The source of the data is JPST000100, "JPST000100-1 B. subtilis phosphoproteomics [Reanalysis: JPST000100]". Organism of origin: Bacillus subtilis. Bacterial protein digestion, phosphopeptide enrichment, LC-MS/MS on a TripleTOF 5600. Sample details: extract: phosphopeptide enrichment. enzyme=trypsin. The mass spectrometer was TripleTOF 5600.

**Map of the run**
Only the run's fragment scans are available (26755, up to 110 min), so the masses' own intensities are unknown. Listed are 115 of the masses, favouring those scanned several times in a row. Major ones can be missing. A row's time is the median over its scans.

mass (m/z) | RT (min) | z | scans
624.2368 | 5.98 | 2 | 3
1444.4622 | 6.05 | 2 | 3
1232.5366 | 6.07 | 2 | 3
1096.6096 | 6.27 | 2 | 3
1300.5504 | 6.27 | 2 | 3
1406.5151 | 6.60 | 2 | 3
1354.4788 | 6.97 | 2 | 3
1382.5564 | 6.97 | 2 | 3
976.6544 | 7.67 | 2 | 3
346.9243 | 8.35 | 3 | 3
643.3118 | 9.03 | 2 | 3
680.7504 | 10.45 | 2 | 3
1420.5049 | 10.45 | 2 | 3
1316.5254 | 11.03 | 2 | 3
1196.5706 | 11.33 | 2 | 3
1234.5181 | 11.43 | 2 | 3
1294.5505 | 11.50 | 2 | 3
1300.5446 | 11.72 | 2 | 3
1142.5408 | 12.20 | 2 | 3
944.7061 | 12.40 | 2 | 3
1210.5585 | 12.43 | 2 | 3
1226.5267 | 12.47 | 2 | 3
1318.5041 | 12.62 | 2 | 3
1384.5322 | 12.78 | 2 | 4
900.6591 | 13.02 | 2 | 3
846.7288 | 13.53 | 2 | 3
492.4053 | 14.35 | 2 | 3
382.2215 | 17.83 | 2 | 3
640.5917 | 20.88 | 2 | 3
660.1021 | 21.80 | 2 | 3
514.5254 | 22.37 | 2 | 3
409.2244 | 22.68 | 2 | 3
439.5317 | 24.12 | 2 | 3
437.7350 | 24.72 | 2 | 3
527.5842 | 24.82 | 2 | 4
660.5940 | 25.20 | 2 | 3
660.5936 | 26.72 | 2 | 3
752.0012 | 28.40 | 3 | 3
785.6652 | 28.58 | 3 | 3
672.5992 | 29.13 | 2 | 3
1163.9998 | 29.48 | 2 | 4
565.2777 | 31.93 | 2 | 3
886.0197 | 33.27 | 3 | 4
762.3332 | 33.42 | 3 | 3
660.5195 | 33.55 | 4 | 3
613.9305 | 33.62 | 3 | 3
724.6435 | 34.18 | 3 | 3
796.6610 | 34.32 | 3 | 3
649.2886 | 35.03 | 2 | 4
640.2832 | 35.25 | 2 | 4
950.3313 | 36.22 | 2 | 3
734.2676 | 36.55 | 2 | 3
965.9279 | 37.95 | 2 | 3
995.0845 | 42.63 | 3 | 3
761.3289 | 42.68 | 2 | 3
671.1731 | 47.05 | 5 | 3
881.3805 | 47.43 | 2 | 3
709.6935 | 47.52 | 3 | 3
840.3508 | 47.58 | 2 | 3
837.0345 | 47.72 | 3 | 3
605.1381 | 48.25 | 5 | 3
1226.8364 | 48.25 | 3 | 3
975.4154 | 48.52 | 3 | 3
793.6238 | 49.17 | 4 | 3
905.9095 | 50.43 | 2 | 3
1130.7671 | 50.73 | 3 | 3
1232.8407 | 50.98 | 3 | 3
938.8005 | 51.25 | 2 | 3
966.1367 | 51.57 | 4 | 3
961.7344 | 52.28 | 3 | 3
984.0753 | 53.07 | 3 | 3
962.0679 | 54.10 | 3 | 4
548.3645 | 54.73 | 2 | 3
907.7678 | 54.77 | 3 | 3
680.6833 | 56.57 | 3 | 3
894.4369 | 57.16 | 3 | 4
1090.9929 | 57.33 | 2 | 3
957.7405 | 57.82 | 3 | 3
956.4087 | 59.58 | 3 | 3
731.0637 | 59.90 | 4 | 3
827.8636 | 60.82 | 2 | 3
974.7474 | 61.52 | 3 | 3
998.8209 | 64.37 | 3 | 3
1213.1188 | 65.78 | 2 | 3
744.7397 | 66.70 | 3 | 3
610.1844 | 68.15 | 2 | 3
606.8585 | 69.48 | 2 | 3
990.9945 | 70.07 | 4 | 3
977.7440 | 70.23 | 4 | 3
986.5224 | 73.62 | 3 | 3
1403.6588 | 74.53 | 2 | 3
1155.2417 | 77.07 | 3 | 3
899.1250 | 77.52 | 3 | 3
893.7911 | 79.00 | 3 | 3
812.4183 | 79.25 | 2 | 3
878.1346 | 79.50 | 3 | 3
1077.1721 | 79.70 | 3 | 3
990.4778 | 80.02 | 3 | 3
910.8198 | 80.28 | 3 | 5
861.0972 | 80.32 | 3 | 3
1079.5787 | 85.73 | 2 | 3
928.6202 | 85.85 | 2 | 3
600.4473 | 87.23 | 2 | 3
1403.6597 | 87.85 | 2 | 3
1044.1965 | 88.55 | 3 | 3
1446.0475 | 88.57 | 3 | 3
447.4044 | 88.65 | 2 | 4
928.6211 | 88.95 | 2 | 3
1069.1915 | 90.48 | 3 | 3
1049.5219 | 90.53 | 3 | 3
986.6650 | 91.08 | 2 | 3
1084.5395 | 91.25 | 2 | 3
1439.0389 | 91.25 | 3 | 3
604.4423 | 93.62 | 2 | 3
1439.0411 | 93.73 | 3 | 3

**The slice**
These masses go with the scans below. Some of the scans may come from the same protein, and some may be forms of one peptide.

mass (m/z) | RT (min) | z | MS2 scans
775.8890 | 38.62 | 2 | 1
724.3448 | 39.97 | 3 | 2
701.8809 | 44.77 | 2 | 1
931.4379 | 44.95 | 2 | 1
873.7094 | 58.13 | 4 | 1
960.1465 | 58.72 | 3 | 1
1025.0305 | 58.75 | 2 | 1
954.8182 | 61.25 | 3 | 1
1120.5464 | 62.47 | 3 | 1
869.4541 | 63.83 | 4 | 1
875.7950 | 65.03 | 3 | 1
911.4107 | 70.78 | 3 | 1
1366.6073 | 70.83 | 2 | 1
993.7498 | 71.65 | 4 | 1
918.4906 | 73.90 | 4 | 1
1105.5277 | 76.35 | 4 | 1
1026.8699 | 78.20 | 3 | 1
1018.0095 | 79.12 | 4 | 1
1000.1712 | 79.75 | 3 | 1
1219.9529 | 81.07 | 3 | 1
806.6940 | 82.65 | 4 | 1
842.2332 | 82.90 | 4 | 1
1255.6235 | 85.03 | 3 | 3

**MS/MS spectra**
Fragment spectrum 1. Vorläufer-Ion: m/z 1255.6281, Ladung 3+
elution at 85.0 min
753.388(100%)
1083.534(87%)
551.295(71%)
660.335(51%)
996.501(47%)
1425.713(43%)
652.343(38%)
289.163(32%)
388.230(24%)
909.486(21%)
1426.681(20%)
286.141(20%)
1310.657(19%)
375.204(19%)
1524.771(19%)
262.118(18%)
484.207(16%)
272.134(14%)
Call: no confident match

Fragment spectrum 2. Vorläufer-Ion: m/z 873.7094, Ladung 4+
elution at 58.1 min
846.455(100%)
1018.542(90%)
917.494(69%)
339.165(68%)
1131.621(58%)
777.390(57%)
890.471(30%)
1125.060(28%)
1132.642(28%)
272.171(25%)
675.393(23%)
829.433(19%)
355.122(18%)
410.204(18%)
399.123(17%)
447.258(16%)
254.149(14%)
Call: QADGVFKLVTNEETHYSKTVIITAGNGAFKPR
Est. probability: 0.60
From: Ferredoxin--NADP reductase 2 (yumC, O05268), if the peptide is right
Peaks accounted for: y2 (272.171) | b4-17 (355.122) | y6 (675.393) | y8-17 (829.433) | y8 (846.455) | y9 (917.494) | y10 (1018.542) | y11 (1131.621)

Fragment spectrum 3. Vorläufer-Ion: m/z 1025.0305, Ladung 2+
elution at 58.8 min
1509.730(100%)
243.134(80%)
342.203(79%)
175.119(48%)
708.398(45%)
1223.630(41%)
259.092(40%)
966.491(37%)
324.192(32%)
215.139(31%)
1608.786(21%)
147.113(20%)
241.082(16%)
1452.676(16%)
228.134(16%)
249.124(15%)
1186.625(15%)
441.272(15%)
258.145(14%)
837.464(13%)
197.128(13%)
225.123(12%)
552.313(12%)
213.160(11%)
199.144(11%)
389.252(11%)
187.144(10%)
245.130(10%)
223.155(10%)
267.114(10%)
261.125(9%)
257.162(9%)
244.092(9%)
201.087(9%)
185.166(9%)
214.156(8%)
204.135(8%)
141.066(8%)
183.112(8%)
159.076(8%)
Call: ELVVVGGGDSAVEEGVYLTR
Est. probability: 0.99
From: Thioredoxin reductase (trxB, P80880)
Peaks accounted for: internal SA-18 (141.066) | internal SA (159.076) | y1 (175.119) | internal LV-28 (185.166) | internal VV (199.144) | internal LV (213.160) | a2 (215.139) | b2-18 (225.123) | internal EE-18 (241.082) | b2 (243.134) | internal SAV (258.145) | internal EE (259.092) | b3-18 (324.192) | b3 (342.203) | y3 (389.252) | b4 (441.272) | y4 (552.313) | y6 (708.398) | y8 (966.491) | y11 (1223.630) | y15 (1509.730) | y16 (1608.786)

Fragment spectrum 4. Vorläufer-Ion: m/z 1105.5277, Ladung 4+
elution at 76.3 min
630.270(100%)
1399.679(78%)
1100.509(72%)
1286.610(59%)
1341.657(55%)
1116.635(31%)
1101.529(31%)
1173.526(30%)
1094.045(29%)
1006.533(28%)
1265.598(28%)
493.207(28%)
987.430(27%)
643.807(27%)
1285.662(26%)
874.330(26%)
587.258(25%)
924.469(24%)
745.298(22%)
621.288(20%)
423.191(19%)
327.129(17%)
Call: NEMNEWVRNIIQESQTDAYIHKDYVLQLLEDHC(+57.02)ADK as its M+1 isotope
Est. probability: 0.85
From: Asparagine synthetase [glutamine-hydrolyzing] 1 (asnB, P54420)
Peaks accounted for: y4 (493.207) | b9^2+ (587.258) | y5 (630.270) | b10^2+ (643.807) | y6 (745.298) | y7 (874.330) | y8 (987.430) | y9 (1100.509) | b9 (1173.526) | y21-17^2+ (1265.598) | b10 (1286.610) | y11 (1341.657) | b11 (1399.679)

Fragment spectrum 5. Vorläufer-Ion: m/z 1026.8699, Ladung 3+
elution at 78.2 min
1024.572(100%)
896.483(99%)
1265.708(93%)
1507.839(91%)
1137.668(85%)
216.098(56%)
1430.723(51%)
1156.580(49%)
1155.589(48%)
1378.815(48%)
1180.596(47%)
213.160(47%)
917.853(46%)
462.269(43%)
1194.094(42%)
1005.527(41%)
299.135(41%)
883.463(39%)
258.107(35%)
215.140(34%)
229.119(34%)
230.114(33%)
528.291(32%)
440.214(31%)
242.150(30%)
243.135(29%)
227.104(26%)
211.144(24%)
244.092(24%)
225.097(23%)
Call: NTTQNVTQSLEQNIELQLKSYAISLSR
Est. probability: 0.90
From: Methyl-accepting chemotaxis protein McpC (mcpC, P54576)
Peaks accounted for: internal LE-28 (215.140) | b2 (216.098) | internal TQ (230.114) | internal LQ (242.150) | internal LE (243.135) | internal EQ (258.107) | b3-18 (299.135) | y4 (462.269) | y8 (896.483) | y9 (1024.572) | y10 (1137.668) | y11 (1265.708) | y12 (1378.815) | y13 (1507.839)

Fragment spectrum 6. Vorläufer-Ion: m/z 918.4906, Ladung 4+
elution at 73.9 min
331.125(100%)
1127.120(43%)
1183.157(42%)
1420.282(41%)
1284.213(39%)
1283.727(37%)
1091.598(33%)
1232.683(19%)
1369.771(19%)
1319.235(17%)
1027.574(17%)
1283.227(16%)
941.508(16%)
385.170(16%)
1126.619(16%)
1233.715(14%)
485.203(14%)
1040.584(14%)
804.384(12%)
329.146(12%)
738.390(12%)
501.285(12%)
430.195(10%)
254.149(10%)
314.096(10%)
Call: TNDVAGDGTTTATVLAQAMIREGLKNVTAGANPVGVR as its M+2 isotope
Est. probability: 0.45
Alternatives: TNDVAGDGTTTATVLAQAMIREGLKN(+0.98)VTAGANPVGVR as its M+1 isotope (0.10)
A deamidated peptide is hard to tell from a heavier isotope of the unmodified one.
From: Chaperonin GroEL (groEL, P28598), if the peptide is right
Peaks accounted for under the best match: internal PVG (254.149) | b3-17 (314.096) | internal NDV (329.146) | b3 (331.125) | b4 (430.195) | y10 (941.508) | y11 (1040.584) | y22^2+ (1126.619) | y22^2+ M+1 (1127.120) | y23^2+ (1183.157) | y24^2+ (1232.683) | y25^2+ (1283.227) | y25^2+ M+1 (1283.727)

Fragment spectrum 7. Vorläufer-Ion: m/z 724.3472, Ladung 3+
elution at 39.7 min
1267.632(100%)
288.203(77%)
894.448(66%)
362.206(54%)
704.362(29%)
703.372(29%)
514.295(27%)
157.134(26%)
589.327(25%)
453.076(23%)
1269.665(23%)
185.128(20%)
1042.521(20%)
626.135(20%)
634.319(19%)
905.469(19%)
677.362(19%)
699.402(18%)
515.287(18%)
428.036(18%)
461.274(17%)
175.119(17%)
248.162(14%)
Call: LATSGVS(+79.97)AHPQHEVYPEIR
Est. probability: 0.60
Alternatives: LATS(+79.97)GVSAHPQHEVYPEIR (0.35)
These differ only in where the modification sits.
From: Transcriptional regulatory protein DegU (degU, P13800)
Peaks accounted for under the best match: a2 (157.134) | y1 (175.119) | b2 (185.128) | y2 (288.203) | y4 (514.295) | y10^2+ (634.319) | y5 (677.362) | y16-98^2+ (894.448) | y7 (905.469) | y8 (1042.521) | y10 (1267.632)

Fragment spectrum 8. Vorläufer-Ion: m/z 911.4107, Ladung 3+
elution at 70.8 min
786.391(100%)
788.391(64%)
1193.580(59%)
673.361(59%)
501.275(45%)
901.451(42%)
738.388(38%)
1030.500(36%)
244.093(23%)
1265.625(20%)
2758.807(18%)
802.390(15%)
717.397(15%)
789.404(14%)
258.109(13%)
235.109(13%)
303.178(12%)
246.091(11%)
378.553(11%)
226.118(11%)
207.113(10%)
Call: DFNNEQNYSDQIAYEIDQEIQR
Est. probability: 0.60
From: ATP-dependent zinc metalloprotease FtsH (ftsH, P37476), if the peptide is right
Peaks accounted for: a2 (235.109) | internal NE (244.093) | internal EQ (258.109) | y2 (303.178) | y5 (673.361) | y6 (788.391) | y13-17^2+ (802.390) | y9 (1193.580)

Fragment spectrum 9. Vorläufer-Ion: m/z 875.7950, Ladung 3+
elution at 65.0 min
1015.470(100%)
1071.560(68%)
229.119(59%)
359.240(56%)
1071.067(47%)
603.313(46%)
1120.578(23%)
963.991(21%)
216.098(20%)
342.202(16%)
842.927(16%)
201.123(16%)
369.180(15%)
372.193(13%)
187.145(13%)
Call: LGSQVTIIETADRLIPAEDEDIAR
Est. probability: 0.90
From: Dihydrolipoyl dehydrogenase (acoL, O34324)
Peaks accounted for: internal VT (201.123) | internal SQ (216.098) | internal DI (229.119) | y3 (359.240) | b4-17 (369.180) | y5 (603.313) | y15^2+ (842.927) | y17^2+ (963.991) | y9 (1015.470) | y19^2+ (1071.067) | y19^2+ M+1 (1071.560) | y20^2+ (1120.578)

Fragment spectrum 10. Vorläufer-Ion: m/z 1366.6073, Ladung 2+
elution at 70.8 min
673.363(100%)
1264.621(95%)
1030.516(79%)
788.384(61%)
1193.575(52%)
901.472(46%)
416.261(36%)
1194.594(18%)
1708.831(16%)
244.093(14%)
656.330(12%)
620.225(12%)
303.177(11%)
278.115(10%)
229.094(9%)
Call: DFNNEQNYSDQIAYEIDQEIQR
Est. probability: 0.90
From: ATP-dependent zinc metalloprotease FtsH (ftsH, P37476)
Peaks accounted for: internal NN (229.094) | internal NE (244.093) | internal NY (278.115) | y2 (303.177) | y3 (416.261) | b5 (620.225) | y5-17 (656.330) | y5 (673.363) | y6 (788.384) | y7 (901.472) | y8 (1030.516) | y9 (1193.575) | y10 (1264.621)

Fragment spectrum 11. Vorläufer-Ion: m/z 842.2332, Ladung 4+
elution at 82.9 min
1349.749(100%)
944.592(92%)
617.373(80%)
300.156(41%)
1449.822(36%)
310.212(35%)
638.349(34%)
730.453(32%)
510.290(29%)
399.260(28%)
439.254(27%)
Call: VEAPLVEAQLIETALLNIVNYQTLIATKAAR
Est. probability: 0.60
From: Nicotinate phosphoribosyltransferase (pncB, O32090), if the peptide is right
Peaks accounted for: b3 (300.156) | internal PLV (310.212) | internal TALL (399.260) | internal PLVE (439.254) | b5 (510.290) | y6 (617.373) | internal PLVEAQ (638.349) | y7 (730.453) | y9 (944.592) | y12 (1349.749)

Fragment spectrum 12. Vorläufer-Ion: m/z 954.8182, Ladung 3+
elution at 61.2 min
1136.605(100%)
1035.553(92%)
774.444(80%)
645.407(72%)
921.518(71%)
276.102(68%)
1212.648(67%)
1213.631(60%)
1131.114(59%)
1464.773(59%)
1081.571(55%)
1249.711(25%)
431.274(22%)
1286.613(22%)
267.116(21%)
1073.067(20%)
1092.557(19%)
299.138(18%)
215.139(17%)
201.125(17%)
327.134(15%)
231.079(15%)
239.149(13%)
Call: SGMYYVNQRWLGGTLTNFETIQKR
Est. probability: 0.99
From: Small ribosomal subunit protein uS2 (rpsB, P21464)
Peaks accounted for: internal TL (215.139) | b3 (276.102) | internal YY-28 (299.138) | internal YY (327.134) | y3 (431.274) | y5 (645.407) | y6 (774.444) | y7 (921.518) | y8 (1035.553) | y18-17^2+ (1073.067) | y18^2+ (1081.571) | y19^2+ (1131.114) | y9 (1136.605) | y20^2+ (1212.648) | y10 (1249.711) | y13 (1464.773)

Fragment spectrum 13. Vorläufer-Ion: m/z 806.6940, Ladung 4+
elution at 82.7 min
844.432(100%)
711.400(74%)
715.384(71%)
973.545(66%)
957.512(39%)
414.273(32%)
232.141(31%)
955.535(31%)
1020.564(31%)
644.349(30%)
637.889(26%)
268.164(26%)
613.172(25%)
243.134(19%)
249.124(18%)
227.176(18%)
Call: VDGRIIFATFASNIHRLQQVIEAAVQNGR
Est. probability: 0.90
From: Ribonuclease J1 (rnjA, Q45493)
Peaks accounted for: internal II (227.176) | y2 (232.141) | internal IE (243.134) | internal TF (249.124) | y6 (644.349) | y7 (715.384) | y8 (844.432) | b9-18 (955.535) | y9 (957.512) | b9 (973.545) | b18^2+ (1020.564)

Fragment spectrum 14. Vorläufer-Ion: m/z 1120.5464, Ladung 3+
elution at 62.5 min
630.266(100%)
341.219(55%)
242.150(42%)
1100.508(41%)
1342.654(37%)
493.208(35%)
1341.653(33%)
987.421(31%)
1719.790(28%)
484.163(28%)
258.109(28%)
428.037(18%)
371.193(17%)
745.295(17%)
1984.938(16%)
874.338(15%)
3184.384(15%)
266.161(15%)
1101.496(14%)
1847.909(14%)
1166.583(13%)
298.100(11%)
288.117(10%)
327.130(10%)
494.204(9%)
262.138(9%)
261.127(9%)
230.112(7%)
Call: NIIQESQTDAYIHKDYVLQLLEDHC(+57.02)ADK
Est. probability: 0.90
From: Asparagine synthetase [glutamine-hydrolyzing] 1 (asnB, P54420)
Peaks accounted for: internal QT (230.112) | internal IQ (242.150) | internal QE (258.109) | y2 (262.138) | internal HK (266.161) | internal TDA (288.117) | internal HC(+57.02) (298.100) | b3 (341.219) | internal IQE (371.193) | internal DHC(+57.02)A (484.163) | y4 (493.208) | y5 (630.266) | y6 (745.295) | y7 (874.338) | y8 (987.421) | y11 (1341.653) | y11 M+1 (1342.654)

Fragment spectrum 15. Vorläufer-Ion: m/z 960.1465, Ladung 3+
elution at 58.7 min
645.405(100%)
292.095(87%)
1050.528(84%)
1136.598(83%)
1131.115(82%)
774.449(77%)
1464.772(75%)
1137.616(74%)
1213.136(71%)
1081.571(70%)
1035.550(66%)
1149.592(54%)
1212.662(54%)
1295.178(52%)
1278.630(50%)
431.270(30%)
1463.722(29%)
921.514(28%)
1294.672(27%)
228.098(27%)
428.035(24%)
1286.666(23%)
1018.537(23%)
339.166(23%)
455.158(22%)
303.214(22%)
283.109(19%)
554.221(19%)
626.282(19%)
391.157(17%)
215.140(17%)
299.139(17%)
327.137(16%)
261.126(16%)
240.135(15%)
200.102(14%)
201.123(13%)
Compared with scan 12, the neutral mass is about 15.98 Da heavier. The peaks in common include scan 12's y6, y7, y8, y9, y13, y18^2+, y19^2+ and y20^2+. Shifted by that mass: scan 12's b3 to 292.095.
Call: SGM(+15.99)YYVNQRWLGGTLTNFETIQKR
Est. probability: 0.99
From: Small ribosomal subunit protein uS2 (rpsB, P21464)
Peaks accounted for: internal TL (215.140) | b3-64 (228.098) | b3 (292.095) | y2 (303.214) | y3 (431.270) | b4 (455.158) | b5-64 (554.221) | y5 (645.405) | y6 (774.449) | y7 (921.514) | y8-17 (1018.537) | y8 (1035.550) | y18^2+ (1081.571) | y19^2+ (1131.115) | y9 (1136.598) | y20^2+ (1212.662) | y13 (1464.772)

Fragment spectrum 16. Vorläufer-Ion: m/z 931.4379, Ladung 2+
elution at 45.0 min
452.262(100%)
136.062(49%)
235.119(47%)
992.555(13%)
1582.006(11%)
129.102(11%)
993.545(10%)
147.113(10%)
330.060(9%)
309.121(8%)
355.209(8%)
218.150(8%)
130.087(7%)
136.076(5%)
Call: ESQSS(+79.97)TGIGEGIAIPHAK
Est. probability: 0.25
Alternatives: ESQS(+79.97)STGIGEGIAIPHAK (0.25); ES(+79.97)QSSTGIGEGIAIPHAK (0.20); ESQSST(+79.97)GIGEGIAIPHAK (0.20)
These differ only in where the modification sits.
From: PTS system fructose-specific EIIABC component (fruA, P71012)
Peaks accounted for under the best match: y1-18 (129.102) | y1-17 (130.087) | y1 (147.113) | y2 (218.150) | internal PH (235.119) | y3 (355.209) | y4 (452.262) | y10 (992.555)

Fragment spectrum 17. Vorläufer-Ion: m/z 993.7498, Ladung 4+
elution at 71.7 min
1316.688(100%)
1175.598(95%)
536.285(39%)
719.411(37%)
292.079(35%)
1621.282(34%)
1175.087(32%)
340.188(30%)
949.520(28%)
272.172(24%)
Call: MC(+57.02)PIETPEGPNIGLINSLSSYAKVNRFGFIETPYR as its M+1 isotope
Est. probability: 0.30
Alternatives: MC(+57.02)PIETPEGPN(+0.98)IGLINSLSSYAKVNRFGFIETPYR (0.15); MC(+57.02)PIETPEGPNIGLIN(+0.98)SLSSYAKVNRFGFIETPYR (0.10); MC(+57.02)PIETPEGPNIGLINSLSSYAKVN(+0.98)RFGFIETPYR (0.10)
A deamidated peptide is hard to tell from a heavier isotope of the unmodified one.
From: DNA-directed RNA polymerase subunit beta (rpoB, P37870), if the peptide is right
Peaks accounted for under the best match: b2 (292.079) | internal PIE (340.188) | y4 (536.285) | y20^2+ (1175.087) | y20^2+ M+1 (1175.598) | y23^2+ (1316.688)

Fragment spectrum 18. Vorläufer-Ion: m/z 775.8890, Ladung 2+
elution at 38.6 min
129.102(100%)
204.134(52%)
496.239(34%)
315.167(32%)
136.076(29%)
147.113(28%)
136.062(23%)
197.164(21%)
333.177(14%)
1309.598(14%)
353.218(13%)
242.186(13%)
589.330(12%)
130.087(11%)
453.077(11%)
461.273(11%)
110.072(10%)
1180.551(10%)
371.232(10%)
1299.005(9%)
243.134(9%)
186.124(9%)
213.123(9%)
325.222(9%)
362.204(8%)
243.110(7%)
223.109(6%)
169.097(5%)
Call: KLELENAEQYEGK
Est. probability: 0.99
From: Ferredoxin--NADP reductase 2 (yumC, O05268)
Peaks accounted for: y1-18 (129.102) | y1-17 (130.087) | Y immonium (136.076) | y1 (147.113) | y2-18 (186.124) | y2 (204.134) | b2 (242.186) | internal LE (243.134) | y3-18 (315.167) | y3 (333.177) | b3-18 (353.218) | b3 (371.232) | y4 (496.239) | y10 (1180.551) | y11 (1309.598)

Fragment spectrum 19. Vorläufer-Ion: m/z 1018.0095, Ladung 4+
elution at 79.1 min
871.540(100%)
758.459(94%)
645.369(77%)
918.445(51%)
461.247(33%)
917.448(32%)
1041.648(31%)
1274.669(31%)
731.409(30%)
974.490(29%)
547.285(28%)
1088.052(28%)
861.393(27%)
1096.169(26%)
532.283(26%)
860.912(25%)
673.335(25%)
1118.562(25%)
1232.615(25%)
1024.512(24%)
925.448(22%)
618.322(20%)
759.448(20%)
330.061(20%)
Call: GAGLGGGHDEREQTLNQLLVEMDGFSAN(+0.98)EGIIIIAATNR as its M+1 isotope
Est. probability: 0.30
Alternatives: GAGLGGGHDEREQTLNQLLVEMDGFSANEGIIIIAATNR as its M+2 isotope (0.25)
A deamidated peptide is hard to tell from a heavier isotope of the unmodified one.
From: ATP-dependent zinc metalloprotease FtsH (ftsH, P37476), if the peptide is right
Peaks accounted for under the best match: y4 (461.247) | y5 (532.283) | y6 (645.369) | y7 (758.459) | b17^2+ (860.912) | y8 (871.540) | b18^2+ (917.448) | y10 (1041.648) | b21^2+ (1088.052)

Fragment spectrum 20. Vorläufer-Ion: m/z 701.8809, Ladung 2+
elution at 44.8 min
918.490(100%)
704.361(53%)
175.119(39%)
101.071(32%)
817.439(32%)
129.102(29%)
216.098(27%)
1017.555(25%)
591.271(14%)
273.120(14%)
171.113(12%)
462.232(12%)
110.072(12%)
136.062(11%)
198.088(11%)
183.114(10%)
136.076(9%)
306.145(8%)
Call: LGSQVTIIETADR
Est. probability: 0.99
From: Dihydrolipoyl dehydrogenase (acoL, O34324)
Peaks accounted for: Q immonium (101.071) | b2 (171.113) | y1 (175.119) | internal SQ-18 (198.088) | internal SQ (216.098) | y2-17 (273.120) | y4 (462.232) | y5 (591.271) | y6 (704.361) | y7 (817.439) | y8 (918.490) | y9 (1017.555)

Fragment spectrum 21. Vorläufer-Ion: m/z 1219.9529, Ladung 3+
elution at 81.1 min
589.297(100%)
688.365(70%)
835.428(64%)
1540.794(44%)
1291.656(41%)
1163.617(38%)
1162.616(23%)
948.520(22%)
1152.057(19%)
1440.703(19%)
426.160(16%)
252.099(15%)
Call: VEEGQTVYIEKLAAEAGETVTFEDVLFVGGDNVK as its M+1 isotope
Est. probability: 0.60
From: Large ribosomal subunit protein bL21 (rplU, P26908), if the peptide is right
Peaks accounted for: y6 (589.297) | y7 (688.365) | y8 (835.428) | y9 (948.520) | y11 (1162.616) | y11 M+1 (1163.617) | y12 (1291.656)

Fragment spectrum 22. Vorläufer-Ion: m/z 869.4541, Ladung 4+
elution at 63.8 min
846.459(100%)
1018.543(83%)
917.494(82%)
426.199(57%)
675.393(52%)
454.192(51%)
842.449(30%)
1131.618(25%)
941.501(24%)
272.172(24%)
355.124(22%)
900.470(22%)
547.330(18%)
Call: (-17.03)-QADGVFKLVTNEETHYSKTVIITAGNGAFKPR
Est. probability: 0.90
From: Ferredoxin--NADP reductase 2 (yumC, O05268)
Peaks accounted for: y2 (272.172) | b4 (355.124) | a5 (426.199) | b5 (454.192) | y4 (547.330) | y6 (675.393) | b8 (842.449) | y8 (846.459) | y9-17 (900.470) | y9 (917.494) | b9 (941.501) | y10 (1018.543) | y11 (1131.618)

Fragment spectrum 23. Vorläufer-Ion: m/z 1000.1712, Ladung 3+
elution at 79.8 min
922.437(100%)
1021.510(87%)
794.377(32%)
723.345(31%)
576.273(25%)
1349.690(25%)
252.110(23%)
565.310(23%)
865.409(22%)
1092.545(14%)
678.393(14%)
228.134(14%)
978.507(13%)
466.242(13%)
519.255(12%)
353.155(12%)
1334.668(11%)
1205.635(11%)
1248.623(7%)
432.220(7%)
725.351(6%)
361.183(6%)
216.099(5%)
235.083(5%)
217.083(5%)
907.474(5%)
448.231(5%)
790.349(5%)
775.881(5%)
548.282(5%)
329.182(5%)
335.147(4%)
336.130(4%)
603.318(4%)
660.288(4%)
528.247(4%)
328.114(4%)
Call: NHTIVLNDANLEDTVTNIVGAAFGSAGER
Est. probability: 0.99
From: Malonate-semialdehyde dehydrogenase (iolA, P42412)
Peaks accounted for: internal TN (216.099) | internal DT (217.083) | internal LN (228.134) | b2-17 (235.083) | b2 (252.110) | internal TNI (329.182) | b3-18 (335.147) | b3-17 (336.130) | b3 (353.155) | y3 (361.183) | y4 (432.220) | b4-18 (448.231) | b4 (466.242) | y5 (519.255) | b5-17 (548.282) | b5 (565.310) | y6 (576.273) | b11^2+ (603.318) | b6 (678.393) | y7 (723.345) | b13^2+ (725.351) | b14^2+ (775.881) | y8 (794.377) | y9 (865.409) | b8 (907.474) | y10 (922.437) | b9 (978.507) | y11 (1021.510) | b10 (1092.545) | b11 (1205.635) | y13 (1248.623) | b12 (1334.668) | y14 (1349.690)

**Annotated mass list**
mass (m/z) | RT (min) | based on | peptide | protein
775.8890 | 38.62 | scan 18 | KLELENAEQYEGK | yumC
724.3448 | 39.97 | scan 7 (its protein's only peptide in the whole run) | LATSGVS(+79.97)AHPQHEVYPEIR (site uncertain) | degU (rests on one peptide)
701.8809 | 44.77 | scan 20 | LGSQVTIIETADR | acoL
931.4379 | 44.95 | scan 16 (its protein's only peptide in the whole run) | ESQSS(+79.97)TGIGEGIAIPHAK (site uncertain) | fruA (rests on one peptide)
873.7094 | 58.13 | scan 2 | QADGVFKLVTNEETHYSKTVIITAGNGAFKPR (uncertain) | yumC, if the peptide is right
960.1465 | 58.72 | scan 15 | SGM(+15.99)YYVNQRWLGGTLTNFETIQKR | rpsB
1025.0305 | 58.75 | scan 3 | ELVVVGGGDSAVEEGVYLTR | trxB
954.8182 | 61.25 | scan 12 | SGMYYVNQRWLGGTLTNFETIQKR | rpsB
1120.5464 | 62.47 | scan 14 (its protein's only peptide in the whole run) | NIIQESQTDAYIHKDYVLQLLEDHC(+57.02)ADK | asnB (rests on one peptide)
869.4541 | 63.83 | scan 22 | (-17.03)-QADGVFKLVTNEETHYSKTVIITAGNGAFKPR | yumC
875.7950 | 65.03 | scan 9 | LGSQVTIIETADRLIPAEDEDIAR | acoL
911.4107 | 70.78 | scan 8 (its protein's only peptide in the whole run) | DFNNEQNYSDQIAYEIDQEIQR (uncertain) | ftsH, if the peptide is right (rests on one peptide)
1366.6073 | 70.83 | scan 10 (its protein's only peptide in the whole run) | DFNNEQNYSDQIAYEIDQEIQR | ftsH (rests on one peptide)
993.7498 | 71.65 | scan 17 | MC(+57.02)PIETPEGPNIGLINSLSSYAKVNRFGFIETPYR as its M+1 isotope (only a guess) | rpoB, if the peptide is right
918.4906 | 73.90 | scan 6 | TNDVAGDGTTTATVLAQAMIREGLKNVTAGANPVGVR as its M+2 isotope (only a guess) | groEL, if the peptide is right
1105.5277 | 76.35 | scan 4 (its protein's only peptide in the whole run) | NEMNEWVRNIIQESQTDAYIHKDYVLQLLEDHC(+57.02)ADK as its M+1 isotope | asnB (rests on one peptide)
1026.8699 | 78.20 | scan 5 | NTTQNVTQSLEQNIELQLKSYAISLSR | mcpC
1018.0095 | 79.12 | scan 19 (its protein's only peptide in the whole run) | GAGLGGGHDEREQTLNQLLVEMDGFSAN(+0.98)EGIIIIAATNR as its M+1 isotope (only a guess) | ftsH, if the peptide is right (rests on one peptide)
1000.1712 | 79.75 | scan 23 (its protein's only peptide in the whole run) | NHTIVLNDANLEDTVTNIVGAAFGSAGER | iolA (rests on one peptide)
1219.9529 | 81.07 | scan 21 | VEEGQTVYIEKLAAEAGETVTFEDVLFVGGDNVK as its M+1 isotope (uncertain) | rplU, if the peptide is right
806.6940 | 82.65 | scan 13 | VDGRIIFATFASNIHRLQQVIEAAVQNGR | rnjA
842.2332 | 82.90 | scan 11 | VEAPLVEAQLIETALLNIVNYQTLIATKAAR (uncertain) | pncB, if the peptide is right
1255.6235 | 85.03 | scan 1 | unknown | -

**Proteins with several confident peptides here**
- Scans 4 and 14: 2 peptides of Asparagine synthetase [glutamine-hydrolyzing] 1 (asnB, P54420). These scans cover residues 557-592 of its 632 residues.
- Scans 9 and 20: 2 peptides of Dihydrolipoyl dehydrogenase (acoL, O34324). These scans cover residues 192-215 of its 458 residues.
- Scans 18 and 22: 2 peptides of Ferredoxin--NADP reductase 2 (yumC, O05268). These scans cover residues 96-140 of its 332 residues. Scan 2 may belong here too.